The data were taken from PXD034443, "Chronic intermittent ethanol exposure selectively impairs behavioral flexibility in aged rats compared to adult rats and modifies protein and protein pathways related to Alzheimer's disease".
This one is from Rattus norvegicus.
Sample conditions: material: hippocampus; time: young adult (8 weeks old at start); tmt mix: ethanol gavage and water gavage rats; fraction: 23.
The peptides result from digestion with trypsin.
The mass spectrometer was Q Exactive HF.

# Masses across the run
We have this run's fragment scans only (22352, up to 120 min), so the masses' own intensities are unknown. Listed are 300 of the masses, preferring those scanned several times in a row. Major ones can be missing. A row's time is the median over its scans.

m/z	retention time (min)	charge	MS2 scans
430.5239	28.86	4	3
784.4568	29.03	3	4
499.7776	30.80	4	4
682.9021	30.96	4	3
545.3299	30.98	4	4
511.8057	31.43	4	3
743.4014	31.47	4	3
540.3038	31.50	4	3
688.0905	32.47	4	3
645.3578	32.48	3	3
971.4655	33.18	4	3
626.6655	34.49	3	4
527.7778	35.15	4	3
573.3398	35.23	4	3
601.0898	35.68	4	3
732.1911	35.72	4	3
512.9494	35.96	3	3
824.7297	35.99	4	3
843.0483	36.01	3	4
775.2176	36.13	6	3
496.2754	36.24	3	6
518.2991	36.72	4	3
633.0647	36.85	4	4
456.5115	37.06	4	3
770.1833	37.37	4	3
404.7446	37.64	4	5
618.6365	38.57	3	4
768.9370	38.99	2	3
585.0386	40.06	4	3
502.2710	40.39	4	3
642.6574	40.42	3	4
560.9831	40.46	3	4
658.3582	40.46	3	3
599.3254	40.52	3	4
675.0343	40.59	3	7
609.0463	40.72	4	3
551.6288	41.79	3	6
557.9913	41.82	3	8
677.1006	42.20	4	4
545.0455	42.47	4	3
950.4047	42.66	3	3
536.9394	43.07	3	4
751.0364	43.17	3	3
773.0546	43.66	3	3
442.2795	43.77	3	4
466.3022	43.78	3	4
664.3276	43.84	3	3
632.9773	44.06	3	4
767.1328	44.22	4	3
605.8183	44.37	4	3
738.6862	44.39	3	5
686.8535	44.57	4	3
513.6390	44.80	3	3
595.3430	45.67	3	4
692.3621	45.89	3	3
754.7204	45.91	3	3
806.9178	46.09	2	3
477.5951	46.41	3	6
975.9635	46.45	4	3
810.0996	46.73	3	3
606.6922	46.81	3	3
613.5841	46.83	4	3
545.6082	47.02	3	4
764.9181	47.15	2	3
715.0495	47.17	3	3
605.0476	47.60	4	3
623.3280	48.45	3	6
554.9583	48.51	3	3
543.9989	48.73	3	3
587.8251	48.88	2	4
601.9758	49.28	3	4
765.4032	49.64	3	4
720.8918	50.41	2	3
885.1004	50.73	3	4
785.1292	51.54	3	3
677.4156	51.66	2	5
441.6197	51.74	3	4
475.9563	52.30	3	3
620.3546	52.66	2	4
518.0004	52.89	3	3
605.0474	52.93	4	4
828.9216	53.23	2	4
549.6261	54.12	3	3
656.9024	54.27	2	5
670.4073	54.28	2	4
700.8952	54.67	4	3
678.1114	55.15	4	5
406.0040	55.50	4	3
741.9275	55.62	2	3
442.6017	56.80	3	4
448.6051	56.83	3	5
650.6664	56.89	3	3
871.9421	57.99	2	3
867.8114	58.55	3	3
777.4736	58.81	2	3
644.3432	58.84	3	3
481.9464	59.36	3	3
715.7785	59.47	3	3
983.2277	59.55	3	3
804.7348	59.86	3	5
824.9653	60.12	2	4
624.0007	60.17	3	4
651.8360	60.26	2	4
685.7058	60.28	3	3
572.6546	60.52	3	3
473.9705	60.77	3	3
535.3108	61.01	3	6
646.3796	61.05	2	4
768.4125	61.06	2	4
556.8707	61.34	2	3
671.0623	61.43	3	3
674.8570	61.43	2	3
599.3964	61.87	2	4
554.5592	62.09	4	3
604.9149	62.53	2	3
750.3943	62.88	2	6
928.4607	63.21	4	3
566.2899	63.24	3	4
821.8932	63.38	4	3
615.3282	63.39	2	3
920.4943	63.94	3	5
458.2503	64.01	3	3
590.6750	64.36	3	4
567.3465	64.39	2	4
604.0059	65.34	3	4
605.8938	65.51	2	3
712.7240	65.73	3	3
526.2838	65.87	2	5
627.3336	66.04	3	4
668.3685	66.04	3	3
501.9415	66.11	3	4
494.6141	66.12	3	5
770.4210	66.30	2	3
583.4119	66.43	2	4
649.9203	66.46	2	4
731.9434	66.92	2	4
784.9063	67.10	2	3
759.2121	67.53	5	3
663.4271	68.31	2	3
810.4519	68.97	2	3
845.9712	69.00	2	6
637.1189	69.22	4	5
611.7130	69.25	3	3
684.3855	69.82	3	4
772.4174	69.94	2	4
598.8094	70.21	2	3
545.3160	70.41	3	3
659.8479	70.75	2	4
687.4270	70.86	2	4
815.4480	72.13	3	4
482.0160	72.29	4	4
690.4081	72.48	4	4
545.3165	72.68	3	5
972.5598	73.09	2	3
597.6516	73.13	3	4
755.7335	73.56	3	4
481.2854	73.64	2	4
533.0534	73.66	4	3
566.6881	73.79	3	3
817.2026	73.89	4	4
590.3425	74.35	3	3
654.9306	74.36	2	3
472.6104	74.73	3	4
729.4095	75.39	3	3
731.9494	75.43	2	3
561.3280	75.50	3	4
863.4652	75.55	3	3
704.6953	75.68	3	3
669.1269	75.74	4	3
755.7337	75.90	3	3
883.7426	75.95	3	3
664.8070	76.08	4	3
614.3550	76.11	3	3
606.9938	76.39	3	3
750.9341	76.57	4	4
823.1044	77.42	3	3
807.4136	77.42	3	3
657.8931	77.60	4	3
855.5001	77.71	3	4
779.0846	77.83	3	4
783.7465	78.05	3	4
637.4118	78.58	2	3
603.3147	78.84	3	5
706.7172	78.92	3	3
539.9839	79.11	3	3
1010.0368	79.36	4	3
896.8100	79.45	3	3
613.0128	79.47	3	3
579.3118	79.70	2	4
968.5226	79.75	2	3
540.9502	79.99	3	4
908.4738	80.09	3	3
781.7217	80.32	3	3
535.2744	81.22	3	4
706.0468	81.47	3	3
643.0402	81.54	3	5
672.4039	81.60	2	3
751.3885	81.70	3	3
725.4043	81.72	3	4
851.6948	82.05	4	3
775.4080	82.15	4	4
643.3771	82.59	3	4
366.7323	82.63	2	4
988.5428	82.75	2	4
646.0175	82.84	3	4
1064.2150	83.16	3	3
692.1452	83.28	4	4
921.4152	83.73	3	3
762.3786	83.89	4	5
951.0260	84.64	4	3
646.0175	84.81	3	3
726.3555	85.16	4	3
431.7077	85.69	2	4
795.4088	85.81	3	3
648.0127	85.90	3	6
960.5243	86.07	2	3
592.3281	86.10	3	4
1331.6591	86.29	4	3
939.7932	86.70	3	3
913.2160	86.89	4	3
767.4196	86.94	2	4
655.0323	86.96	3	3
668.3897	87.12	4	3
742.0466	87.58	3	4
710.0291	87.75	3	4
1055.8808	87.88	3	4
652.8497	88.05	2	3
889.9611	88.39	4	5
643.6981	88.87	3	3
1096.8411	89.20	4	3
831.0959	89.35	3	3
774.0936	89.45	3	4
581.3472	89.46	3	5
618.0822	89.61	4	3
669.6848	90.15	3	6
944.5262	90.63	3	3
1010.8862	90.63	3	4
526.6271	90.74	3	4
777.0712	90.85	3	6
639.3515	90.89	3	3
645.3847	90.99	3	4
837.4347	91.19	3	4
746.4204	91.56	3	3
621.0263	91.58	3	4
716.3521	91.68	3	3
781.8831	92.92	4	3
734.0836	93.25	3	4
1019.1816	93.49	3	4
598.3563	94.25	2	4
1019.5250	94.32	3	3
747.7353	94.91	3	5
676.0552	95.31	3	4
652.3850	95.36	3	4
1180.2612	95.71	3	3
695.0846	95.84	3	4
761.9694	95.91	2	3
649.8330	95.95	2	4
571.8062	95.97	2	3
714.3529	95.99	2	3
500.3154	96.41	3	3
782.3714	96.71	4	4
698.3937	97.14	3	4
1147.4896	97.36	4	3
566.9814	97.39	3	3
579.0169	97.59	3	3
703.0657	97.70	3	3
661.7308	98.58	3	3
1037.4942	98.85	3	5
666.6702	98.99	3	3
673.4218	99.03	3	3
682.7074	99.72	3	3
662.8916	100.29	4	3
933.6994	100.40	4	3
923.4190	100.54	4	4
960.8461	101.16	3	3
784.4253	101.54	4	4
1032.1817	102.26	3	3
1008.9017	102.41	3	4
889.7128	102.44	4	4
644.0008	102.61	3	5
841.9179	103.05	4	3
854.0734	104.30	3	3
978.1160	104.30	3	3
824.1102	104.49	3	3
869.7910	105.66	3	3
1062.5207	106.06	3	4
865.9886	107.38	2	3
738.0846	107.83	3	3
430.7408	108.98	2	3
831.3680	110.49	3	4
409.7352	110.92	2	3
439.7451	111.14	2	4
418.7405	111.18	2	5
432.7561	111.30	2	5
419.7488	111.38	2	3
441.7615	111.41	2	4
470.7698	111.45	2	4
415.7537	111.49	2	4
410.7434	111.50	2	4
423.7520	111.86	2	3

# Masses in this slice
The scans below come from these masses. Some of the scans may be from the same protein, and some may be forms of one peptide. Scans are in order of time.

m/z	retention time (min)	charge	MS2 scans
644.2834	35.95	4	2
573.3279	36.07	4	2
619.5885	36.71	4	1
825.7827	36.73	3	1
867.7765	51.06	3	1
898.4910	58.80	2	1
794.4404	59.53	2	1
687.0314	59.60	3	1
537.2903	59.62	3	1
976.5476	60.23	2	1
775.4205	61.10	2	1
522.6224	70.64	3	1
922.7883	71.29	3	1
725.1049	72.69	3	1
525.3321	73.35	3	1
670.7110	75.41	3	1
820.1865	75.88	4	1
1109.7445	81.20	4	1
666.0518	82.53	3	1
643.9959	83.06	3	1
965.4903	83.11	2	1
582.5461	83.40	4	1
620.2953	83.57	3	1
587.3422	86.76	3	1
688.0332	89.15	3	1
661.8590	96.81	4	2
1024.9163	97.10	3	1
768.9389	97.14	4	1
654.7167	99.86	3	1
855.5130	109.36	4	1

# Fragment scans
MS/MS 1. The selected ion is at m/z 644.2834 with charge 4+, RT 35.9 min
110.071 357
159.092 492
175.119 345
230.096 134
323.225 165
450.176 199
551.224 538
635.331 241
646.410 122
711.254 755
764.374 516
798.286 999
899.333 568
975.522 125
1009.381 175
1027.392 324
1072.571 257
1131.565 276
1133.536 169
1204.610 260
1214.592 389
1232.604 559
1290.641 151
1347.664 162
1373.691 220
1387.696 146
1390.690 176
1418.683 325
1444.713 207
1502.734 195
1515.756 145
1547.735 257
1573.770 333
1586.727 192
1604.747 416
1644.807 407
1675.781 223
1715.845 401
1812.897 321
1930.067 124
Annotation: 175.12 [y1+ +R], 450.18 [y3+ +C[+57.0215]D], 551.22 [y4+ +T], 711.25 [y5+ +C[+57.0215]], 798.29 [y6+ +S], 899.33 [y7+ +T], 1027.39 [y9+ +GA], 1133.54 [b7+], 1232.60 [b8+ +V], 1418.68 [b9+ +W], 1547.74 [b10+ +E], 1604.75 [b11+ +G], 1675.78 [b12+ +A], 1009.38 [y9-H2O+], 1214.59 [b8-H2O+], 1586.73 [b11-H2O+], 1204.61 [a8+], 1390.69 [a9+], 110.07 [immonium H], 159.09 [immonium W]
Top hit: [+304.2071]-C[+57.0215]PPHSYSVWEGATSC[+57.0215]TC[+57.0215]DR
P(correct): 99%
Source protein: receptor protein-tyrosine kinase (Epha4, D3ZZK3)

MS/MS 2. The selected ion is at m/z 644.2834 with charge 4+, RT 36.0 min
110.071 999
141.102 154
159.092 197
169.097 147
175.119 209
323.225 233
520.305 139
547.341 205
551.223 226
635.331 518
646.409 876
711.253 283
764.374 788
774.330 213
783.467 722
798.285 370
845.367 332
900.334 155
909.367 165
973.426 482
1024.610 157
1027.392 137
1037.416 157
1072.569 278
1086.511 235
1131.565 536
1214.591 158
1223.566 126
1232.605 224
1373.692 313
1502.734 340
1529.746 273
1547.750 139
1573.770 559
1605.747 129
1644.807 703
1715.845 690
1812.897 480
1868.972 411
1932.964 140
The same precursor as scan 1 and at about the same time. Shared peaks include scan 1's b8+, y1+, y4+, y5+, y6+ and y9+.
Annotation: 175.12 [y1+ +R], 551.22 [y4+ +TC[+57.0215]D], 711.25 [y5+ +C[+57.0215]], 798.29 [y6+ +S], 1027.39 [y9+ +GAT], 1232.61 [b8+], 1214.59 [b8-H2O+], 110.07 [immonium H], 159.09 [immonium W]
Top hit: [+304.2071]-C[+57.0215]PPHSYSVWEGATSC[+57.0215]TC[+57.0215]DR
P(correct): 90%
Source protein: receptor protein-tyrosine kinase (Epha4, D3ZZK3)

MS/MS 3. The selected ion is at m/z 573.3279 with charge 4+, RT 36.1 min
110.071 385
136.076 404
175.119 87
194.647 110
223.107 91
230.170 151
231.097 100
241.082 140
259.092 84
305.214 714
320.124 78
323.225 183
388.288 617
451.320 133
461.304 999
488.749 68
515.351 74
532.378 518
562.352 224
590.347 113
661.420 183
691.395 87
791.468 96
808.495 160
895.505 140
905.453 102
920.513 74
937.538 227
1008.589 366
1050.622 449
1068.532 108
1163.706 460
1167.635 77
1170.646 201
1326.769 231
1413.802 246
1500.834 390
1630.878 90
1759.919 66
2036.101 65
Annotation: 451.32 [y1+ +K[+304.2071]], 808.50 [y4+ +SNR], 937.54 [y5+ +E], 1050.62 [y6+ +L], 1163.71 [y7+ +L], 1326.77 [y8+ +Y], 1413.80 [y9+ +S], 1500.83 [y10+ +S], 532.38 [b2+ +VK[+304.2071]], 661.42 [b3+ +E], 791.47 [y4-NH3+], 920.51 [y5-NH3+], 515.35 [b2-NH3+], 231.10 [int. EE-CO], 241.08 [int. EE-H2O], 259.09 [int. EE], 562.35 [int. K[+304.2071]E], 691.40 [int. K[+304.2071]EE], 136.08 [immonium Y], 305.21 [cleaved tag]
Top hit: VK[+304.2071]EESSYLLESNRK[+304.2071]
P(correct): 99%
Source protein: Protein RUFY3 (Rufy3, Q5FVJ0)

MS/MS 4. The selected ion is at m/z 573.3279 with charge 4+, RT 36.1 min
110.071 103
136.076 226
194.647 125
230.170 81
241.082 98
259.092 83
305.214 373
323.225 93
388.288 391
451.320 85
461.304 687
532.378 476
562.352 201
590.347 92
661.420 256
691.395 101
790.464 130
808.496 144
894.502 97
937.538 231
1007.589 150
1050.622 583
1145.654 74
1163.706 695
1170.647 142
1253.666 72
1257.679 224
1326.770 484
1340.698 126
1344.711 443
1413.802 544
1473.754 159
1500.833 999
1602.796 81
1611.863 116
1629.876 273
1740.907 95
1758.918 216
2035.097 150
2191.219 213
The same precursor as scan 3 and at about the same time. Recurring here: scan 3's y1+, y4+, y5+, y6+, y7+, y8+, y9+ and y10+.
Annotation: 451.32 [y1+ +K[+304.2071]], 808.50 [y4+ +SNR], 937.54 [y5+ +E], 1050.62 [y6+ +L], 1163.71 [y7+ +L], 1326.77 [y8+ +Y], 1413.80 [y9+ +S], 1500.83 [y10+ +S], 1629.88 [y11+ +E], 1758.92 [y12+ +E], 2191.22 [y13+ +K[+304.2071]], 532.38 [b2+ +VK[+304.2071]], 661.42 [b3+ +E], 790.46 [b4+ +E], 1611.86 [y11-H2O+], 1740.91 [y12-H2O+], 1145.65 [p++], 241.08 [int. EE-H2O], 259.09 [int. EE], 562.35 [int. K[+304.2071]E], 691.40 [int. K[+304.2071]EE], 136.08 [immonium Y], 305.21 [cleaved tag]
Top hit: VK[+304.2071]EESSYLLESNRK[+304.2071]
P(correct): 99%
Source protein: Protein RUFY3 (Rufy3, Q5FVJ0)

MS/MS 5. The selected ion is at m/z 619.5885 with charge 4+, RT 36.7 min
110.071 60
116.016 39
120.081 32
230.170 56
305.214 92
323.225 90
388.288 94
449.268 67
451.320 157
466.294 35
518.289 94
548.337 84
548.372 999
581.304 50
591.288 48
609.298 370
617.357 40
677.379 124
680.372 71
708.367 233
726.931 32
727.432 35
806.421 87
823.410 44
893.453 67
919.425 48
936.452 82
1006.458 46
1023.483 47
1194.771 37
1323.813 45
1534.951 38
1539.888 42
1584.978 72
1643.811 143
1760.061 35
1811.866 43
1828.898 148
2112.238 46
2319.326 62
Annotation: 451.32 [y1+ +K[+304.2071]], 548.37 [y2+ +P], 1194.77 [y5+ +K[+304.2071]DV], 1323.81 [y6+ +E], 726.93 [y7++ +E], 1539.89 [y8+ +S], 449.27 [b2+ +[+304.2071]-GS], 609.30 [b3+ +C[+57.0215]], 708.37 [b4+ +V], 936.45 [b6+ +NN], 1023.48 [b7+ +S], 1828.90 [b11+], 591.29 [b3-H2O+], 919.43 [b6-NH3+], 1006.46 [b7-NH3+], 1811.87 [b11-NH3+], 581.30 [a3+], 680.37 [a4+], 548.34 [int. K[+304.2071]D], 677.38 [int. EK[+304.2071]D], 806.42 [int. EEK[+304.2071]D], 305.21 [cleaved tag], 727.43 [y7++ M+1]
Top hit: [+304.2071]-GSC[+57.0215]VNNSEEK[+304.2071]DVPK[+304.2071]
P(correct): 99%
Source protein: receptor protein-tyrosine kinase (Epha4, D3ZZK3)

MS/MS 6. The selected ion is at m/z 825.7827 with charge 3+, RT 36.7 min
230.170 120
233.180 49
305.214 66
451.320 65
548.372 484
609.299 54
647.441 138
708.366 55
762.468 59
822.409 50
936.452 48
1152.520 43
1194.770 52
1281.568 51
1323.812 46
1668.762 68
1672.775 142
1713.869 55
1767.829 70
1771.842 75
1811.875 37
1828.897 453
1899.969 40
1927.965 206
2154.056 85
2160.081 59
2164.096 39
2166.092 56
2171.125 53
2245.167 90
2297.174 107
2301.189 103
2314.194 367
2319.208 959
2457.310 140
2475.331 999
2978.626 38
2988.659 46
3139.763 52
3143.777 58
Same neutral mass as scan 5, at another charge and at about the same time. Recurring here: that scan's b3+, b4+, b6+, b11+, y1+, y2+, y5+ and y6+.
Annotation: 451.32 [y1+ +K[+304.2071]], 548.37 [y2+ +P], 647.44 [y3+ +V], 762.47 [y4+ +D], 1194.77 [y5+ +K[+304.2071]], 1323.81 [y6+ +E], 609.30 [b3+ +[+304.2071]-GSC[+57.0215]], 708.37 [b4+ +V], 822.41 [b5+ +N], 936.45 [b6+ +N], 1152.52 [b8+ +SE], 1281.57 [b9+ +E], 1713.87 [b10+ +K[+304.2071]], 1828.90 [b11+ +D], 1927.97 [b12+ +V], 1811.88 [b11-NH3+], 1899.97 [a12+], 2475.33 [p+], 305.21 [cleaved tag]
Top hit: [+304.2071]-GSC[+57.0215]VNNSEEK[+304.2071]DVPK[+304.2071]
P(correct): 99%
Source protein: receptor protein-tyrosine kinase (Epha4, D3ZZK3)

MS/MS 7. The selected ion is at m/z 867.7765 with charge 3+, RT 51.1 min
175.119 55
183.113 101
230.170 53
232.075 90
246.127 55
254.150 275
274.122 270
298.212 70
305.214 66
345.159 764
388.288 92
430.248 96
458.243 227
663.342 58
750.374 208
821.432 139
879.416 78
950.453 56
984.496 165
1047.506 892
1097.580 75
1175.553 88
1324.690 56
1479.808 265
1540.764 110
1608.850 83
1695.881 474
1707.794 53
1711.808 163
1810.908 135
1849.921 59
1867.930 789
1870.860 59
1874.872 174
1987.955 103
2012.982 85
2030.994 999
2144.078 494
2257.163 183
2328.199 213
Annotation: 175.12 [y1+ +R], 663.34 [y7+], 750.37 [y8+ +S], 879.42 [y9+ +E], 950.45 [y10+ +A], 1047.51 [y11+ +P], 1479.81 [y12+ +K[+304.2071]], 1608.85 [y13+ +E], 1695.88 [y14+ +S], 1810.91 [y15+ +D], 1867.93 [y16+ +G], 2030.99 [y17+ +Y], 2144.08 [y18+ +L], 2257.16 [y19+ +L], 2328.20 [y20+ +A], 274.12 [b2+ +LC[+57.0215]], 345.16 [b3+ +A], 458.24 [b4+ +L], 1849.92 [y16-H2O+], 2012.98 [y17-H2O+], 246.13 [a2+], 430.25 [a4+], 232.08 [int. C[+57.0215]A], 298.21 [int. ALL], 305.21 [cleaved tag]
Top hit: LC[+57.0215]ALLYGDSEK[+304.2071]PAESGGSVTSR
P(correct): 99%
Source protein: Glutamate decarboxylase 2 (Gad2, Q05683)

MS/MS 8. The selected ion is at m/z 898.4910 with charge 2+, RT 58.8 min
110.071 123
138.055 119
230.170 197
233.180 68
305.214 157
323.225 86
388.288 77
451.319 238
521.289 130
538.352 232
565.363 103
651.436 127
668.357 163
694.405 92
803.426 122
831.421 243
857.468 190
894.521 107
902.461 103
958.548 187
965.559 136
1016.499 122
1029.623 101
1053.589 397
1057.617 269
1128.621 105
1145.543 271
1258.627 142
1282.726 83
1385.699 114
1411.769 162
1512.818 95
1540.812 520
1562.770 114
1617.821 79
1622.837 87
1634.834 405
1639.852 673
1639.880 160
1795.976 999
Annotation: 451.32 [y1+ +K[+304.2071]], 538.35 [y2+ +S], 651.44 [y3+ +I], 894.52 [y5+ +NE], 965.56 [y6+ +A], 1128.62 [y7+ +Y], 521.29 [b2+ +[+304.2071]-SE], 668.36 [b3+ +F], 831.42 [b4+ +Y], 902.46 [b5+ +A], 1016.50 [b6+ +N], 1145.54 [b7+ +E], 1258.63 [b8+ +I], 803.43 [a4+], 1795.98 [p+], 305.21 [cleaved tag]
Top hit: [+304.2071]-SEFYANEISK[+304.2071]
P(correct): 99%
Source protein: Acyl-coenzyme A thioesterase 1 (Acot1, O88267)

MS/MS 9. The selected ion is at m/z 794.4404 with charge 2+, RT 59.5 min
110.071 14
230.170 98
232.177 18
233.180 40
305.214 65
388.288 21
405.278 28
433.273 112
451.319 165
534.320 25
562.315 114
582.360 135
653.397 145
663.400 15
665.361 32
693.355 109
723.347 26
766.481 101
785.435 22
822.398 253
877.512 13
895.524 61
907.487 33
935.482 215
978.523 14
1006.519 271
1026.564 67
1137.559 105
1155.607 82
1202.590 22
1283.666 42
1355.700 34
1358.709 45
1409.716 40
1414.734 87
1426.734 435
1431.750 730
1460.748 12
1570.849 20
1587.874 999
Annotation: 451.32 [y1+ +K[+304.2071]], 582.36 [y2+ +M], 653.40 [y3+ +A], 766.48 [y4+ +L], 895.52 [y5+ +E], 1026.56 [y6+ +M], 1155.61 [y7+ +E], 433.27 [b1+ +[+304.2071]-Q], 562.32 [b2+ +E], 693.36 [b3+ +M], 822.40 [b4+ +E], 935.48 [b5+ +L], 1006.52 [b6+ +A], 1137.56 [b7+ +M], 877.51 [y5-H2O+], 405.28 [a1+], 534.32 [a2+], 665.36 [a3+], 907.49 [a5+], 978.52 [a6+], 785.44 [p-H2O++], 1587.87 [p+], 305.21 [cleaved tag]
Top hit: [+304.2071]-QEMELAMK[+304.2071]
P(correct): 99%
Source protein: Protein RUFY3 (Rufy3, Q5FVJ0)

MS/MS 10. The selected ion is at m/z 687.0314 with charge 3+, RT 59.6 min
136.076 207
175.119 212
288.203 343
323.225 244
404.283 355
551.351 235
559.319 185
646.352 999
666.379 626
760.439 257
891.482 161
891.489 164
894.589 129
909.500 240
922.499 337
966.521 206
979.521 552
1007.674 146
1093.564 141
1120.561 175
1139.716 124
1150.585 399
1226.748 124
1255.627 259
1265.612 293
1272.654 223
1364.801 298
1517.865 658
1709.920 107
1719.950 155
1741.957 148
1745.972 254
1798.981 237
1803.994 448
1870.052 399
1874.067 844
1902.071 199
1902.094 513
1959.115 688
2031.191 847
Annotation: 175.12 [y1+ +R], 288.20 [y2+ +L], 559.32 [y5+ +AAE], 646.35 [y6+ +S], 922.50 [y8+ +YI], 979.52 [y9+ +G], 1093.56 [y10+ +N], 1150.59 [y11+ +G], 1265.61 [y12+ +D], 909.50 [b5+], 966.52 [b6+ +G], 891.49 [b5-H2O+], 1120.56 [b8-NH3+], 136.08 [immonium Y]
Top hit: VFDK[+304.2071]DGNGYISAAELR
P(correct): 99%
Source protein: Calmodulin-1 (Calm1, P0DP29)

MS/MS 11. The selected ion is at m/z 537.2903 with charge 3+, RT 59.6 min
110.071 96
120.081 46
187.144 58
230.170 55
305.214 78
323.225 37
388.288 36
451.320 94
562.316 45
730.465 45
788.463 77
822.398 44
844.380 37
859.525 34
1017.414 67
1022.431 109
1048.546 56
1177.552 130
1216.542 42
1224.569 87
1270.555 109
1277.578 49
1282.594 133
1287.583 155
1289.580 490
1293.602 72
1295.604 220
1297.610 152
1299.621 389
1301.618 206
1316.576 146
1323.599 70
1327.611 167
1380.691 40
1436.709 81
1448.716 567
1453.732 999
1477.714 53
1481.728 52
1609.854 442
Annotation: no ion series assigned
Top hit: unassigned

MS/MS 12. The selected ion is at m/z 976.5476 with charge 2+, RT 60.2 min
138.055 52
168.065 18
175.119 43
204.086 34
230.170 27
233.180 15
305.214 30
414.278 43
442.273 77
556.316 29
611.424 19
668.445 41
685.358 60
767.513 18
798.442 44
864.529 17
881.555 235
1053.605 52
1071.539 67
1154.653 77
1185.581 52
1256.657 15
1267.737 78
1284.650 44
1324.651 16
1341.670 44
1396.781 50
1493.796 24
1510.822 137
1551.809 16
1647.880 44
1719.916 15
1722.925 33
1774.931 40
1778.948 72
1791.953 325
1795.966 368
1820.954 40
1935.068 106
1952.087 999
Annotation: 175.12 [y1+ +R], 611.42 [y5+], 668.45 [y6+ +G], 767.51 [y7+ +V], 881.56 [y8+ +N], 1053.61 [y10+ +GD], 1154.65 [y11+ +T], 1267.74 [y12+ +L], 1396.78 [y13+ +E], 1510.82 [y14+ +N], 442.27 [b1+ +[+304.2071]-H], 556.32 [b2+ +N], 685.36 [b3+ +E], 798.44 [b4+ +L], 1071.54 [b7+ +TGD], 1185.58 [b8+ +N], 1284.65 [b9+ +V], 1341.67 [b10+ +G], 1551.81 [b12+ +PL], 864.53 [y8-NH3+], 1493.80 [y14-NH3+], 1324.65 [b10-NH3+], 1647.88 [b13-NH3+], 414.28 [a1+], 1256.66 [a9+], 1952.09 [p+], 305.21 [cleaved tag]
Top hit: [+304.2071]-HNELTGDNVGPLILR
P(correct): 99%
Source protein: CDGSH iron-sulfur domain-containing protein 2 (Cisd2, A0ABK0LB68)

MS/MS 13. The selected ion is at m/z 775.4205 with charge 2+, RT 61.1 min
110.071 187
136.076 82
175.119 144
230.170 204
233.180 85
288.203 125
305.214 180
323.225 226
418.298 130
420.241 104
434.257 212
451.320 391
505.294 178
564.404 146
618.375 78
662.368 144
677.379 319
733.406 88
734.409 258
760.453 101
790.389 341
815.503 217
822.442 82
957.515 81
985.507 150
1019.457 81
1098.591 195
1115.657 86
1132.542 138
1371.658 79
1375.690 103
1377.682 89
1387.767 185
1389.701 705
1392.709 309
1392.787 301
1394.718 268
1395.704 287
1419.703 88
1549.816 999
Annotation: 175.12 [y1+ +R], 288.20 [y2+ +L], 790.39 [y6+], 1019.46 [y8+ +ND], 1132.54 [y9+ +I], 418.30 [b1+ +[+304.2071]-L], 760.45 [b4+ +IND], 305.21 [cleaved tag]
Top hit: [+304.2071]-LINDC[+57.0215]VNELR
P(correct): 90%
Source protein: Trafficking kinesin-binding protein 2 (Trak2, Q8R2H7)

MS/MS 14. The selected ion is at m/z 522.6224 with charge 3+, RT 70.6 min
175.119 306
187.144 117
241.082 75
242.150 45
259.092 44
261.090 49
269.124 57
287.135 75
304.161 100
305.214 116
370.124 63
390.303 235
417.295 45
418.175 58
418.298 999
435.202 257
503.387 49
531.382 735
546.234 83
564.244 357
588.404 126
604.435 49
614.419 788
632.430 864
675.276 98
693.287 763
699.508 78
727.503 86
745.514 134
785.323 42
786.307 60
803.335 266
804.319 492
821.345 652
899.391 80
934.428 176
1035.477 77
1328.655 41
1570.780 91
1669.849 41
Annotation: 175.12 [y1+ +R], 304.16 [y2+ +E], 435.20 [y3+ +M], 564.24 [y4+ +E], 693.29 [y5+ +E], 821.35 [y6+ +Q], 934.43 [y7+ +L], 1035.48 [y8+ +T], 418.30 [b1+ +[+304.2071]-I], 531.38 [b2+ +I], 632.43 [b3+ +T], 745.51 [b4+ +L], 287.14 [y2-NH3+], 418.18 [y3-NH3+], 546.23 [y4-H2O+], 675.28 [y5-H2O+], 803.34 [y6-H2O+], 804.32 [y6-NH3+], 614.42 [b3-H2O+], 727.50 [b4-H2O+], 390.30 [a1+], 503.39 [a2+], 604.44 [a3+], 241.08 [int. EE-H2O], 242.15 [int. LQ], 259.09 [int. EE], 261.09 [int. EM], 305.21 [cleaved tag]
Top hit: [+304.2071]-IITLQEEMER
P(correct): 99%
Source protein: Protein RUFY3 (Rufy3, Q5FVJ0)

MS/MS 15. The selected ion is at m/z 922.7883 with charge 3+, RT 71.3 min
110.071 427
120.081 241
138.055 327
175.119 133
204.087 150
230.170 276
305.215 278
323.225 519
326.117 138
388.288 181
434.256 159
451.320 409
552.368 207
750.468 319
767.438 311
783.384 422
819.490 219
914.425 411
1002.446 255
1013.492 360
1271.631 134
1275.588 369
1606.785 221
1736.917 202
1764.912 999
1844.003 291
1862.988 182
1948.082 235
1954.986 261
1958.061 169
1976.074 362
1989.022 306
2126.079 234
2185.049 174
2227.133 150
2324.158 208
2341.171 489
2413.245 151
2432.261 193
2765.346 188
Annotation: 326.12 [y2+ +C[+57.0215]F], 1002.45 [y8+], 1606.79 [y11+ +DGK[+304.2071]], 434.26 [b1+ +[+304.2071]-E], 783.38 [b4+ +GYE], 914.43 [b5+ +M], 1013.49 [b6+ +V], 1275.59 [b8+ +FD], 1764.91 [b10+ +GK[+304.2071]], 2324.16 [b15-H2O+], 1736.92 [a10+], 110.07 [immonium H], 120.08 [immonium F], 305.22 [cleaved tag]
Top hit: [+304.2071]-EGYEMVFDGK[+304.2071]PQHTNVC[+57.0215]F
P(correct): 90%
Source protein: Glutamate decarboxylase 2 (Gad2, Q05683)

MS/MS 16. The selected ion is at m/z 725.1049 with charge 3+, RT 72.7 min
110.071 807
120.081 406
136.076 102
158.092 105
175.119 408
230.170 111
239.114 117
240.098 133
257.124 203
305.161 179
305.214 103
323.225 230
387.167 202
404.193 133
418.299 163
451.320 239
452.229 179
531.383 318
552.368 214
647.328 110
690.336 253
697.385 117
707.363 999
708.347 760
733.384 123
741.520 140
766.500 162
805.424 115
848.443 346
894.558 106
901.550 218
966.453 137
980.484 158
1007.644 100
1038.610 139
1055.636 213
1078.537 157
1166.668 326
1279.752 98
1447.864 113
Annotation: 451.32 [y1+ +K[+304.2071]], 552.37 [y2+ +T], 766.50 [y4+ +TI], 894.56 [y5+ +Q], 1007.64 [y6+ +L], 418.30 [b1+ +[+304.2071]-L], 531.38 [b2+ +I], 741.52 [b4+ +PL], 901.55 [b5+ +C[+57.0215]], 1038.61 [b6+ +H], 1166.67 [b7+ +Q], 1279.75 [b8+ +L], 110.07 [immonium H], 305.21 [cleaved tag]
Top hit: [+304.2071]-LIPLC[+57.0215]HQLQTITK[+304.2071]
P(correct): 99%
Source protein: Alpha-catulin (Ctnnal1, D4A739)

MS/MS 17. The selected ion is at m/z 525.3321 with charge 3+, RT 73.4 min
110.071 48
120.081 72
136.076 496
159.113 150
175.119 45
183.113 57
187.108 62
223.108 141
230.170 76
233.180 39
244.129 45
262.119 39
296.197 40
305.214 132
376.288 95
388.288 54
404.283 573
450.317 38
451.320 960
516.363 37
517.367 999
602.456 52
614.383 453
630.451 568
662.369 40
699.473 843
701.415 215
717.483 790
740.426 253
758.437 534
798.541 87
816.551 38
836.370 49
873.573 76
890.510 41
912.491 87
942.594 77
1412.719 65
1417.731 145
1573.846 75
Annotation: 451.32 [y1+ +K[+304.2071]], 614.38 [y2+ +Y], 701.42 [y3+ +S], 758.44 [y4+ +G], 404.28 [b1+ +[+304.2071]-V], 517.37 [b2+ +L], 630.45 [b3+ +I], 717.48 [b4+ +S], 816.55 [b5+ +V], 873.57 [b6+ +G], 740.43 [y4-H2O+], 699.47 [b4-H2O+], 798.54 [b5-H2O+], 942.59 [b7-H2O+], 376.29 [a1+], 602.46 [a3+], 159.11 [int. SV-CO], 187.11 [int. SV], 244.13 [int. SVG], 136.08 [immonium Y], 305.21 [cleaved tag]
Top hit: [+304.2071]-VLISVGSYK[+304.2071]
P(correct): 99%
Source protein: SMCR8-C9orf72 complex subunit (Smcr8, D3ZJR6)

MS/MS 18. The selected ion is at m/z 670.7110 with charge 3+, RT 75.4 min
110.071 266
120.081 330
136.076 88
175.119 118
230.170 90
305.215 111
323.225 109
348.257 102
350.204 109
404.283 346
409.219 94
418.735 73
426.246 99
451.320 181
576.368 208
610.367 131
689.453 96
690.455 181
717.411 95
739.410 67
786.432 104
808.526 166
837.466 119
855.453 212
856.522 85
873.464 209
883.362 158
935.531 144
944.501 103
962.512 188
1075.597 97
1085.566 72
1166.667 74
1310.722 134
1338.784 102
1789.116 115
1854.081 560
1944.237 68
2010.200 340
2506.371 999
Annotation: 175.12 [y1+ +R], 426.25 [y4+ +PGP], 610.37 [y6+ +LA], 739.41 [y7+ +E], 418.74 [y8++ +P], 935.53 [y9+ +V], 404.28 [b1+ +[+304.2071]-V], 717.41 [b4+ +PSE], 962.51 [b7+ +SSA], 1075.60 [b8+ +L], 409.22 [y4-NH3+], 786.43 [b5-H2O+], 873.46 [b6-H2O+], 944.50 [b7-H2O+], 305.22 [cleaved tag]
Top hit: [+304.2071]-VPSESSALVPELAPGPR
P(correct): 99%
Source protein: NAC alpha domain containing (Nacad, A0ABK0L8A8)

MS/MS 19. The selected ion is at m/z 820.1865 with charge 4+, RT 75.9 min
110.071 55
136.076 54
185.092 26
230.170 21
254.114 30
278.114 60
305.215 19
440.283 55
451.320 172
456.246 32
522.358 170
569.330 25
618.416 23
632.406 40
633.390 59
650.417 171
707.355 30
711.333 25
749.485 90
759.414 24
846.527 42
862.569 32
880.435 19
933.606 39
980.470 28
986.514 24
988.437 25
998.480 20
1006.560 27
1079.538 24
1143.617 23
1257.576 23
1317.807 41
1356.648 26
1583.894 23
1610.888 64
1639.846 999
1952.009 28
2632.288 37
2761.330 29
Annotation: 451.32 [y1+ +K[+304.2071]], 522.36 [y2+ +A], 650.42 [y3+ +Q], 749.49 [y4+ +V], 862.57 [y5+ +L], 933.61 [y6+ +A], 1317.81 [y10+], 278.11 [b2+ +YN], 988.44 [b9+], 632.41 [y3-H2O+], 633.39 [y3-NH3+], 1257.58 [b12-H2O+], 1356.65 [b13-H2O+], 456.25 [int. PSSIA], 569.33 [int. PSSIAL], 136.08 [immonium Y], 305.22 [cleaved tag]
Top hit: YNPSPDQSVSVTVTTNQAAPSSIALVQAK[+304.2071]
P(correct): 90%
Source protein: receptor protein-tyrosine kinase (Epha4, D3ZZK3)

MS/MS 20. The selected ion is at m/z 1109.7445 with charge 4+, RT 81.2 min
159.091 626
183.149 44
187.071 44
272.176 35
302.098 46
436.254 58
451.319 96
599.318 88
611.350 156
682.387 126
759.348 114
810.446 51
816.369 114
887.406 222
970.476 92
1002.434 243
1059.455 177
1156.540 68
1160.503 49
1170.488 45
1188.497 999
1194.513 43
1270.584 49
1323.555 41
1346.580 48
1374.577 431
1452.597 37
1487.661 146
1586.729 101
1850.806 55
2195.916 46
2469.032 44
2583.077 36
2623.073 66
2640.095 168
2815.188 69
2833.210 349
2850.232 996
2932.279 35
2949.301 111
Annotation: 451.32 [y1+ +K[+304.2071]], 611.35 [y2+ +C[+57.0215]], 682.39 [y3+ +A], 810.45 [y4+ +Q], 970.48 [y5+ +C[+57.0215]], 1156.54 [y7+ +GE], 1270.58 [y8+ +N], 1850.81 [y13+], 2195.92 [y16+ +C[+57.0215]NA], 2469.03 [y18+ +C[+57.0215]L], 2583.08 [y19+ +N], 2640.10 [y20+ +G], 2850.23 [y22+ +PI], 2949.30 [y23+ +V], 436.25 [b1+ +[+304.2071]-M], 599.32 [b2+ +Y], 759.35 [b3+ +C[+57.0215]], 816.37 [b4+ +G], 887.41 [b5+ +A], 1002.43 [b6+ +D], 1059.46 [b7+ +G], 1188.50 [b8+ +E], 1374.58 [b9+ +W], 1487.66 [b10+ +L], 1586.73 [b11+ +V], 2623.07 [y20-NH3+], 2833.21 [y22-NH3+], 2932.28 [y23-NH3+], 1170.49 [b8-H2O+], 1160.50 [a8+], 1346.58 [a9+], 187.07 [int. AD], 302.10 [int. DGE], 159.09 [immonium W]
Top hit: [+304.2071]-MYC[+57.0215]GADGEWLVPIGNC[+57.0215]LC[+57.0215]NAGHEEQNGEC[+57.0215]QAC[+57.0215]K[+304.2071]
P(correct): 99%
Source protein: receptor protein-tyrosine kinase (Epha4, D3ZZK3)

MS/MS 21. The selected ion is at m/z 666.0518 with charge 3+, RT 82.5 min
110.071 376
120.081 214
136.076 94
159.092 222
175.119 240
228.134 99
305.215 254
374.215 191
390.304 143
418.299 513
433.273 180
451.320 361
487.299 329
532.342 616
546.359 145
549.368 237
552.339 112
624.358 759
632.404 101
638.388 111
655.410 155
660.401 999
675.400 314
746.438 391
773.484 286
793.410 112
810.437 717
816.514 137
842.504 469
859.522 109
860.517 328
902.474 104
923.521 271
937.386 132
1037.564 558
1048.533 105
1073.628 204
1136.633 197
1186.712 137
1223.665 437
Annotation: 175.12 [y1+ +R], 374.22 [y3+ +AQ], 487.30 [y4+ +L], 624.36 [y5+ +H], 810.44 [y6+ +W], 923.52 [y7+ +L], 1037.56 [y8+ +N], 1136.63 [y9+ +V], 1223.67 [y10+ +S], 418.30 [b1+ +[+304.2071]-L], 532.34 [b2+ +N], 660.40 [b3+ +Q], 773.48 [b4+ +L], 860.52 [b5+ +S], 1073.63 [b7+ +VN], 1186.71 [b8+ +L], 793.41 [y6-NH3+], 842.50 [b5-H2O+], 390.30 [a1+], 632.40 [a3+], 228.13 [int. NL], 110.07 [immonium H], 159.09 [immonium W], 305.22 [cleaved tag]
Top hit: [+304.2071]-LNQLSVNLWHLAQR
P(correct): 99%
Source protein: VPS35 endosomal protein-sorting factor-like (Vps35l, Q5XI83)

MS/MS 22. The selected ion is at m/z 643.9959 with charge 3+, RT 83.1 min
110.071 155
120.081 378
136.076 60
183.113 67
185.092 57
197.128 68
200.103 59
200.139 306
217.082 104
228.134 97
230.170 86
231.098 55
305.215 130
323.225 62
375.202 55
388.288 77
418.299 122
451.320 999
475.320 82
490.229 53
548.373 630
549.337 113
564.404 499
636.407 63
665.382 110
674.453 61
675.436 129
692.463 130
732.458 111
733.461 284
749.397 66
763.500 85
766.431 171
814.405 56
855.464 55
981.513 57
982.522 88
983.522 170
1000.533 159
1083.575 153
Annotation: 451.32 [y1+ +K[+304.2071]], 564.40 [y2+ +L], 692.46 [y3+ +Q], 763.50 [y4+ +A], 228.13 [b2+ +NL], 375.20 [b3+ +F], 490.23 [b4+ +D], 674.45 [y3-H2O+], 675.44 [y3-NH3+], 200.14 [a2+], 200.10 [int. AQ], 217.08 [int. SE], 120.08 [immonium F], 305.22 [cleaved tag]
Top hit: NLFDMC[+57.0215]GISEAQLK[+304.2071]
P(correct): 99%
Source protein: Actin nucleation-promoting factor WASL (Wasl, O08816)

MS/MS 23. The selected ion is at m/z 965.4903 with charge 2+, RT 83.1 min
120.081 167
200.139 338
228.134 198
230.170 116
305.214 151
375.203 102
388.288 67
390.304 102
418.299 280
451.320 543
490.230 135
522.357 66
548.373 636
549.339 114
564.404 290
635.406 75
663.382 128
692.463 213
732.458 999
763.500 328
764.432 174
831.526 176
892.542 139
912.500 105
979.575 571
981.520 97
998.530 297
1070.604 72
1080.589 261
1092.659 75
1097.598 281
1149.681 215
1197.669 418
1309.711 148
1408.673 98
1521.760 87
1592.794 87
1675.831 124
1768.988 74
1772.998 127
The same neutral mass as scan 22, at another charge and at about the same time. The peaks in common include scan 22's b2+, b3+, b4+, y1+, y2+, y3+ and y4+.
Annotation: 451.32 [y1+ +K[+304.2071]], 564.40 [y2+ +L], 692.46 [y3+ +Q], 763.50 [y4+ +A], 892.54 [y5+ +E], 979.58 [y6+ +S], 1092.66 [y7+ +I], 1149.68 [y8+ +G], 1309.71 [y9+ +C[+57.0215]], 228.13 [b2+ +NL], 375.20 [b3+ +F], 490.23 [b4+ +D], 200.14 [a2+], 120.08 [immonium F], 305.21 [cleaved tag]
Top hit: NLFDMC[+57.0215]GISEAQLK[+304.2071]
P(correct): 99%
Source protein: Actin nucleation-promoting factor WASL (Wasl, O08816)

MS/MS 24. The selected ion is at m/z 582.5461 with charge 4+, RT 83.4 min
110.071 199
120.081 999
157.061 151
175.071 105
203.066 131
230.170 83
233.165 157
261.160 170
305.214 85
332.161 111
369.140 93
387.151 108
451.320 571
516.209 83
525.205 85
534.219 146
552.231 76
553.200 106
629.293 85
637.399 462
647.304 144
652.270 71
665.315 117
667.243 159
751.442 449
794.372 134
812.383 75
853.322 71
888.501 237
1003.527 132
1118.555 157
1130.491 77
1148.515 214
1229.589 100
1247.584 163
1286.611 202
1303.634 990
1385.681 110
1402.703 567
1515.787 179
Annotation: 451.32 [y1+ +K[+304.2071]], 637.40 [y2+ +W], 751.44 [y3+ +N], 888.50 [y4+ +H], 1003.53 [y5+ +D], 1118.56 [y6+ +D], 1303.63 [y8+ +GQ], 1402.70 [y9+ +V], 1515.79 [y10+ +L], 203.07 [b2+ +SD], 552.23 [b5+ +TTF], 665.32 [b6+ +L], 812.38 [b7+ +F], 1229.59 [y7-NH3+], 1286.61 [y8-NH3+], 1385.68 [y9-NH3+], 387.15 [b4-H2O+], 534.22 [b5-H2O+], 647.30 [b6-H2O+], 794.37 [b7-H2O+], 175.07 [a2+], 233.17 [int. FL-CO], 261.16 [int. FL], 110.07 [immonium H], 120.08 [immonium F], 305.21 [cleaved tag]
Top hit: SDTTFLFLVGQDDHNWK[+304.2071]
P(correct): 99%
Source protein: Acyl-coenzyme A thioesterase 1 (Acot1, O88267) (or a close relative)

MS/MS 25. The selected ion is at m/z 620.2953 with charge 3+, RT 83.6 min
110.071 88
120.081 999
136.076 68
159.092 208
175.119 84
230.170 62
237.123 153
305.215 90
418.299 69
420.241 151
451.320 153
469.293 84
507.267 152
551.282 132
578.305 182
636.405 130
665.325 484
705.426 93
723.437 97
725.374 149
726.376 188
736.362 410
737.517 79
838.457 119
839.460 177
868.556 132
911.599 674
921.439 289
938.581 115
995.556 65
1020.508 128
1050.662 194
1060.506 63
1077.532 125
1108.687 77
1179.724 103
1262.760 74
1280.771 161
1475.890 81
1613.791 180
Annotation: 237.12 [y2+ +FA], 420.24 [b1+ +[+304.2071]-D], 551.28 [b2+ +M], 665.33 [b3+ +N], 736.36 [b4+ +A], 921.44 [b6+ +AN], 1020.51 [b7+ +V], 1077.53 [b8+ +G], 1060.51 [b8-NH3+], 120.08 [immonium F], 159.09 [immonium W], 305.22 [cleaved tag]
Top hit: [+304.2071]-DMNAANVGWNGSTFA
P(correct): 99%
Source protein: Macrophage migration inhibitory factor (Mif, P30904)

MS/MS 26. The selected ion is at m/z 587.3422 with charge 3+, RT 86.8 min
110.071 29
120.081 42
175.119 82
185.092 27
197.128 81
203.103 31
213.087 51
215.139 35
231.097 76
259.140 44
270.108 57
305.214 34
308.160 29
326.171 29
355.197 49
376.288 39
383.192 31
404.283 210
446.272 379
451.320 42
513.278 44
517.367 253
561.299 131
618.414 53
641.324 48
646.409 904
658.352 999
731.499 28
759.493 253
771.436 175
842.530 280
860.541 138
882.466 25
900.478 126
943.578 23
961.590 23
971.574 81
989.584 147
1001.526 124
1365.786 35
Annotation: 175.12 [y1+ +R], 446.27 [y4+ +GIT], 561.30 [y5+ +D], 658.35 [y6+ +P], 771.44 [y7+ +L], 900.48 [y8+ +E], 1001.53 [y9+ +T], 404.28 [b1+ +[+304.2071]-V], 517.37 [b2+ +L], 646.41 [b3+ +E], 759.49 [b4+ +I], 860.54 [b5+ +T], 989.58 [b6+ +E], 259.14 [y2-NH3+], 641.32 [y6-NH3+], 882.47 [y8-H2O+], 842.53 [b5-H2O+], 971.57 [b6-H2O+], 376.29 [a1+], 618.41 [a3+], 731.50 [a4+], 961.59 [a6+], 185.09 [int. PD-CO], 197.13 [int. IT-H2O], 203.10 [int. TE-CO], 213.09 [int. PD], 215.14 [int. IT], 231.10 [int. TE], 270.11 [int. PDG], 326.17 [int. LPD], 383.19 [int. LPDG], 305.21 [cleaved tag]
Top hit: [+304.2071]-VLEITELPDGITR
P(correct): 99%
Source protein: R3H domain containing 1 (R3hdm1, F1LNT3)

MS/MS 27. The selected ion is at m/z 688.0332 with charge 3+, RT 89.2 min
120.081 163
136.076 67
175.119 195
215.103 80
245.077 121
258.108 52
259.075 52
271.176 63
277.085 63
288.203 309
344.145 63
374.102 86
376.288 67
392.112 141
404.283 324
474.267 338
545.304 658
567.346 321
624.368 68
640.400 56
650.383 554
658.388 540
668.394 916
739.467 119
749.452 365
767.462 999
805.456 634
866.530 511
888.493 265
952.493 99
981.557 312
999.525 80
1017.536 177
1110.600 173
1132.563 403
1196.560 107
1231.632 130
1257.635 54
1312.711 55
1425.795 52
Annotation: 175.12 [y1+ +R], 288.20 [y2+ +I], 474.27 [y4+ +GE], 545.30 [y5+ +A], 658.39 [y6+ +L], 805.46 [y7+ +F], 952.49 [y8+ +M[+15.9949]], 1196.56 [y10+ +DE], 404.28 [b1+ +[+304.2071]-V], 567.35 [b2+ +Y], 668.39 [b3+ +T], 767.46 [b4+ +V], 866.53 [b5+ +V], 981.56 [b6+ +D], 1110.60 [b7+ +E], 1257.64 [b8+ +M[+15.9949]], 271.18 [y2-NH3+], 888.49 [y8-CH4SO+], 1017.54 [y9-CH4SO+], 1132.56 [y10-CH4SO+], 1231.63 [y11-CH4SO+], 650.38 [b3-H2O+], 749.45 [b4-H2O+], 376.29 [a1+], 640.40 [a3+], 739.47 [a4+], 215.10 [int. VD], 245.08 [int. DE], 258.11 [int. AGE], 259.08 [int. EM[+15.9949]-H2O], 277.09 [int. EM[+15.9949]], 344.15 [int. VDE], 374.10 [int. DEM[+15.9949]-H2O], 392.11 [int. DEM[+15.9949]], 120.08 [immonium F], 136.08 [immonium Y]
Top hit: [+304.2071]-VYTVVDEM[+15.9949]FLAGEIR
P(correct): 99%
Source protein: AP-2 complex subunit sigma (Ap2s1, P62744)

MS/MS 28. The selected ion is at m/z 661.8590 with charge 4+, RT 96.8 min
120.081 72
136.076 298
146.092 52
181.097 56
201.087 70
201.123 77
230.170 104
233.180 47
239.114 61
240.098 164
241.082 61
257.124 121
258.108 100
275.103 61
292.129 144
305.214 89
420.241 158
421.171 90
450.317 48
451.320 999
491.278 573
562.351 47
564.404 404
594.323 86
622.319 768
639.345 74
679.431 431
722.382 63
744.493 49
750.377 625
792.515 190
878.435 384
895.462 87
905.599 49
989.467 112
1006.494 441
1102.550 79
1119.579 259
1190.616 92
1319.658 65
Annotation: 451.32 [y1+ +K[+304.2071]], 564.40 [y2+ +I], 679.43 [y3+ +D], 792.52 [y4+ +L], 905.60 [y5+ +L], 420.24 [b1+ +[+304.2071]-D], 491.28 [b2+ +A], 622.32 [b3+ +M], 750.38 [b4+ +Q], 878.44 [b5+ +Q], 1006.49 [b6+ +Q], 1119.58 [b7+ +L], 1190.62 [b8+ +A], 1319.66 [b9+ +E], 989.47 [b6-NH3+], 1102.55 [b7-NH3+], 594.32 [a3+], 722.38 [a4+], 201.09 [int. AE], 240.10 [int. QE-H2O], 257.12 [int. QQ], 258.11 [int. QE], 292.13 [int. YQ], 421.17 [int. EYQ], 136.08 [immonium Y], 305.21 [cleaved tag]
Top hit: [+304.2071]-DAMQQQLAEYQELLDIK[+304.2071]
P(correct): 99%
Source protein: Lamin B2 (Lmnb2, D3ZLC1)

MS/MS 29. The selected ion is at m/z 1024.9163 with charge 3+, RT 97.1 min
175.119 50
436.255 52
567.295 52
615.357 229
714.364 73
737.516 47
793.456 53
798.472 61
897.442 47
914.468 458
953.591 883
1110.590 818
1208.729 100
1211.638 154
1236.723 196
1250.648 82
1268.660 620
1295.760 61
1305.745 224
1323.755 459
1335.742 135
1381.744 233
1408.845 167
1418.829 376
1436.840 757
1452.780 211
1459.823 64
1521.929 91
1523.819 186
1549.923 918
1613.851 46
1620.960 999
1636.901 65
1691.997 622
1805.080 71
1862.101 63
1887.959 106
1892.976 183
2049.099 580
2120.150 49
Annotation: 175.12 [y1+ +R], 615.36 [y5+], 914.47 [y8+ +PSD], 1110.59 [y10+ +PV], 1211.64 [y11+ +T], 1268.66 [y12+ +G], 1381.74 [y13+ +L], 1452.78 [y14+ +A], 1523.82 [y15+ +A], 1636.90 [y16+ +L], 2120.15 [y20+], 737.52 [b1+ +[+304.2071]-K[+304.2071]], 953.59 [b3+ +TD], 1236.72 [b5+ +PW], 1323.76 [b6+ +S], 1436.84 [b7+ +L], 1549.92 [b8+ +L], 1620.96 [b9+ +A], 1692.00 [b10+ +A], 1805.08 [b11+ +L], 1862.10 [b12+ +G], 897.44 [y8-NH3+], 1250.65 [y12-H2O+], 1305.75 [b6-H2O+], 1418.83 [b7-H2O+], 1208.73 [a5+], 1295.76 [a6+], 1408.85 [a7+], 1521.93 [a8+]
Top hit: [+304.2071]-K[+304.2071]TDPWSLLAALGTPVPSDLQAQR
P(correct): 99%
Source protein: SKI2 subunit of superkiller complex (Skic2, A0ABK0KVJ4)

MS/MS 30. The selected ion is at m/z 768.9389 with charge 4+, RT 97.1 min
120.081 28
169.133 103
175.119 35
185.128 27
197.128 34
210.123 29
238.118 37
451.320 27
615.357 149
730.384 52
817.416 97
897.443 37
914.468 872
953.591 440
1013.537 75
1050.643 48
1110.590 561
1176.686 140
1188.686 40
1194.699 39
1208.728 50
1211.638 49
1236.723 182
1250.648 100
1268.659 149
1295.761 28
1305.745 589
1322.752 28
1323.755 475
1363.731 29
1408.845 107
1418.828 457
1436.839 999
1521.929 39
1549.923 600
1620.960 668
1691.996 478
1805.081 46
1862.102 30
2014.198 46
The same neutral mass as scan 29, at another charge and at about the same time. Shared peaks include that scan's b11+, b12+, y1+, y5+, y8+, y10+, y11+ and y12+.
Annotation: 175.12 [y1+ +R], 615.36 [y5+], 730.38 [y6+ +D], 817.42 [y7+ +S], 914.47 [y8+ +P], 1013.54 [y9+ +V], 1110.59 [y10+ +P], 1211.64 [y11+ +T], 1268.66 [y12+ +G], 953.59 [b3+ +[+304.2071]-K[+304.2071]TD], 1050.64 [b4+ +P], 1236.72 [b5+ +W], 1323.76 [b6+ +S], 1436.84 [b7+ +L], 1549.92 [b8+ +L], 1620.96 [b9+ +A], 1692.00 [b10+ +A], 1805.08 [b11+ +L], 1862.10 [b12+ +G], 897.44 [y8-NH3+], 1250.65 [y12-H2O+], 1363.73 [y13-H2O+], 1305.75 [b6-H2O+], 1418.83 [b7-H2O+], 1208.73 [a5+], 1295.76 [a6+], 1408.85 [a7+], 1521.93 [a8+], 169.13 [int. PV-CO], 185.13 [int. LA], 197.13 [int. PV]
Top hit: [+304.2071]-K[+304.2071]TDPWSLLAALGTPVPSDLQAQR
P(correct): 99%
Source protein: SKI2 subunit of superkiller complex (Skic2, A0ABK0KVJ4)

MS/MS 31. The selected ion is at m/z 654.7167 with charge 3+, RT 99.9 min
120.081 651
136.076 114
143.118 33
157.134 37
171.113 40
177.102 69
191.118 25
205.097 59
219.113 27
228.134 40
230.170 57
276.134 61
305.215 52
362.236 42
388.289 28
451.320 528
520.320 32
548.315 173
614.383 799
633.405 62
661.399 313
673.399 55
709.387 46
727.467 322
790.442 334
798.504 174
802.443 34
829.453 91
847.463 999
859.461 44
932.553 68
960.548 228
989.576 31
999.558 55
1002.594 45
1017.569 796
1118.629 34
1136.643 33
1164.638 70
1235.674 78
Annotation: 451.32 [y1+ +K[+304.2071]], 614.38 [y2+ +Y], 727.47 [y3+ +L], 798.50 [y4+ +A], 1002.59 [y6+ +GF], 362.24 [b1+ +[+304.2071]-G], 548.32 [b2+ +W], 661.40 [b3+ +L], 790.44 [b4+ +E], 847.46 [b5+ +G], 960.55 [b6+ +L], 1017.57 [b7+ +G], 1164.64 [b8+ +F], 1235.67 [b9+ +A], 829.45 [b5-H2O+], 999.56 [b7-H2O+], 520.32 [a2+], 633.41 [a3+], 932.55 [a6+], 989.58 [a7+], 1136.64 [a8+], 143.12 [int. GL-CO], 171.11 [int. GL], 177.10 [int. GF-CO], 191.12 [int. FA-CO], 205.10 [int. GF], 219.11 [int. FA], 228.13 [int. GLG], 276.13 [int. GFA], 120.08 [immonium F], 136.08 [immonium Y], 305.22 [cleaved tag]
Top hit: [+304.2071]-GWLEGLGFALYK[+304.2071]
P(correct): 99%
Source protein: Immunoglobulin superfamily member 1 (Igsf1, Q925N6)

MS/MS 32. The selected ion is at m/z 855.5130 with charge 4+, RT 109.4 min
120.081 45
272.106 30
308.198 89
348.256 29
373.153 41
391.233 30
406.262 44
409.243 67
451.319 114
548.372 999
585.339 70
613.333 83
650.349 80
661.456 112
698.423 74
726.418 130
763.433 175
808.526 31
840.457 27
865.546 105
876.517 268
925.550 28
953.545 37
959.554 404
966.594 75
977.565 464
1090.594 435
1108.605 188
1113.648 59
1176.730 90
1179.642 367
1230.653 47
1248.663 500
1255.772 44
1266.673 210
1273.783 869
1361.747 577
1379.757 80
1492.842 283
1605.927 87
Annotation: 451.32 [y1+ +K[+304.2071]], 548.37 [y2+ +P], 661.46 [y3+ +L], 808.53 [y4+ +F], 865.55 [y5+ +G], 966.59 [y6+ +T], 1176.73 [y8+ +PL], 1273.78 [y9+ +P], 406.26 [b1+ +[+304.2071]-T], 650.35 [b3+ +PM[+15.9949]], 763.43 [b4+ +I], 876.52 [b5+ +L], 977.57 [b6+ +T], 1108.61 [b7+ +M], 1179.64 [b8+ +A], 1266.67 [b9+ +S], 1379.76 [b10+ +I], 1492.84 [b11+ +I], 1605.93 [b12+ +L], 1255.77 [y9-H2O+], 959.55 [b6-H2O+], 1090.59 [b7-H2O+], 1248.66 [b9-H2O+], 1361.75 [b10-H2O+], 308.20 [int. LPP], 409.24 [int. PPLT], 613.33 [int. PPLTGF], 120.08 [immonium F]
Top hit: [+304.2071]-TPM[+15.9949]ILTMASIILLSLGGLPPLTGFLPK[+304.2071]
P(correct): 99%
Source protein: NADH-ubiquinone oxidoreductase chain 2 (ND2, Q06QB0)

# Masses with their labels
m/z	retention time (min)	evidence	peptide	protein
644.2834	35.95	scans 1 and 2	[+304.2071]-C[+57.0215]PPHSYSVWEGATSC[+57.0215]TC[+57.0215]DR	Epha4
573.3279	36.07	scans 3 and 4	VK[+304.2071]EESSYLLESNRK[+304.2071]	Rufy3
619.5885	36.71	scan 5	[+304.2071]-GSC[+57.0215]VNNSEEK[+304.2071]DVPK[+304.2071]	Epha4
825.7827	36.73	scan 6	[+304.2071]-GSC[+57.0215]VNNSEEK[+304.2071]DVPK[+304.2071]	Epha4
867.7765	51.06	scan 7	LC[+57.0215]ALLYGDSEK[+304.2071]PAESGGSVTSR	Gad2
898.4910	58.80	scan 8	[+304.2071]-SEFYANEISK[+304.2071]	Acot1
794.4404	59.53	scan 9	[+304.2071]-QEMELAMK[+304.2071]	Rufy3
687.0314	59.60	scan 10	VFDK[+304.2071]DGNGYISAAELR	Calm1
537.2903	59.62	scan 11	unassigned	-
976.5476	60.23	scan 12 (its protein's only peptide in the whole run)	[+304.2071]-HNELTGDNVGPLILR	Cisd2 (rests on one peptide)
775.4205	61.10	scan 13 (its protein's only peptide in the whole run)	[+304.2071]-LINDC[+57.0215]VNELR	Trak2 (rests on one peptide)
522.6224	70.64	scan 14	[+304.2071]-IITLQEEMER	Rufy3
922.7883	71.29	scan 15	[+304.2071]-EGYEMVFDGK[+304.2071]PQHTNVC[+57.0215]F	Gad2
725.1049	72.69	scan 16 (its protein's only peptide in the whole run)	[+304.2071]-LIPLC[+57.0215]HQLQTITK[+304.2071]	Ctnnal1 (rests on one peptide)
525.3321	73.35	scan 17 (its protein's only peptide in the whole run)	[+304.2071]-VLISVGSYK[+304.2071]	Smcr8 (rests on one peptide)
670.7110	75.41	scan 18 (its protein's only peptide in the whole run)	[+304.2071]-VPSESSALVPELAPGPR	Nacad (rests on one peptide)
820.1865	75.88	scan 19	YNPSPDQSVSVTVTTNQAAPSSIALVQAK[+304.2071]	Epha4
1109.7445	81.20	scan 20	[+304.2071]-MYC[+57.0215]GADGEWLVPIGNC[+57.0215]LC[+57.0215]NAGHEEQNGEC[+57.0215]QAC[+57.0215]K[+304.2071]	Epha4
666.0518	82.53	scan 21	[+304.2071]-LNQLSVNLWHLAQR	Vps35l
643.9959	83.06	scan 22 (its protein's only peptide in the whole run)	NLFDMC[+57.0215]GISEAQLK[+304.2071]	Wasl (rests on one peptide)
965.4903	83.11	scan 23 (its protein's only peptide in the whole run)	NLFDMC[+57.0215]GISEAQLK[+304.2071]	Wasl (rests on one peptide)
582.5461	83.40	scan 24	SDTTFLFLVGQDDHNWK[+304.2071]	Acot1 (or a close relative)
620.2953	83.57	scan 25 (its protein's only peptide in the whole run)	[+304.2071]-DMNAANVGWNGSTFA	Mif (rests on one peptide)
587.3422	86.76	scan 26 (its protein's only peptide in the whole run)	[+304.2071]-VLEITELPDGITR	R3hdm1 (rests on one peptide)
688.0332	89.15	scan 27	[+304.2071]-VYTVVDEM[+15.9949]FLAGEIR	Ap2s1
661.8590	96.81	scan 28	[+304.2071]-DAMQQQLAEYQELLDIK[+304.2071]	Lmnb2
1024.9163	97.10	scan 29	[+304.2071]-K[+304.2071]TDPWSLLAALGTPVPSDLQAQR	Skic2
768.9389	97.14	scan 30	[+304.2071]-K[+304.2071]TDPWSLLAALGTPVPSDLQAQR	Skic2
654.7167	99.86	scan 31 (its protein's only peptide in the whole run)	[+304.2071]-GWLEGLGFALYK[+304.2071]	Igsf1 (rests on one peptide)
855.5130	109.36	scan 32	[+304.2071]-TPM[+15.9949]ILTMASIILLSLGGLPPLTGFLPK[+304.2071]	ND2

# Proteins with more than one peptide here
- Scans 1, 2, 5, 6, 19 and 20: 4 peptides of receptor protein-tyrosine kinase (Epha4, D3ZZK3). These scans cover residues 231-277, 293-311 and 422-450 of its 986 residues.
- Scans 3, 4, 9 and 14: 3 peptides of Protein RUFY3 (Rufy3, Q5FVJ0). These scans cover residues 306-329 and 371-378 of its 469 residues.
- Scans 7 and 15: 2 peptides of Glutamate decarboxylase 2 (Gad2, Q05683). These scans cover residues 44-65 and 489-506 of its 585 residues.
- Scans 8 and 24: 2 peptides of Acyl-coenzyme A thioesterase 1 (Acot1, O88267). These scans cover residues 312-338 of its 419 residues. 1 of the peptides could also come from a close relative.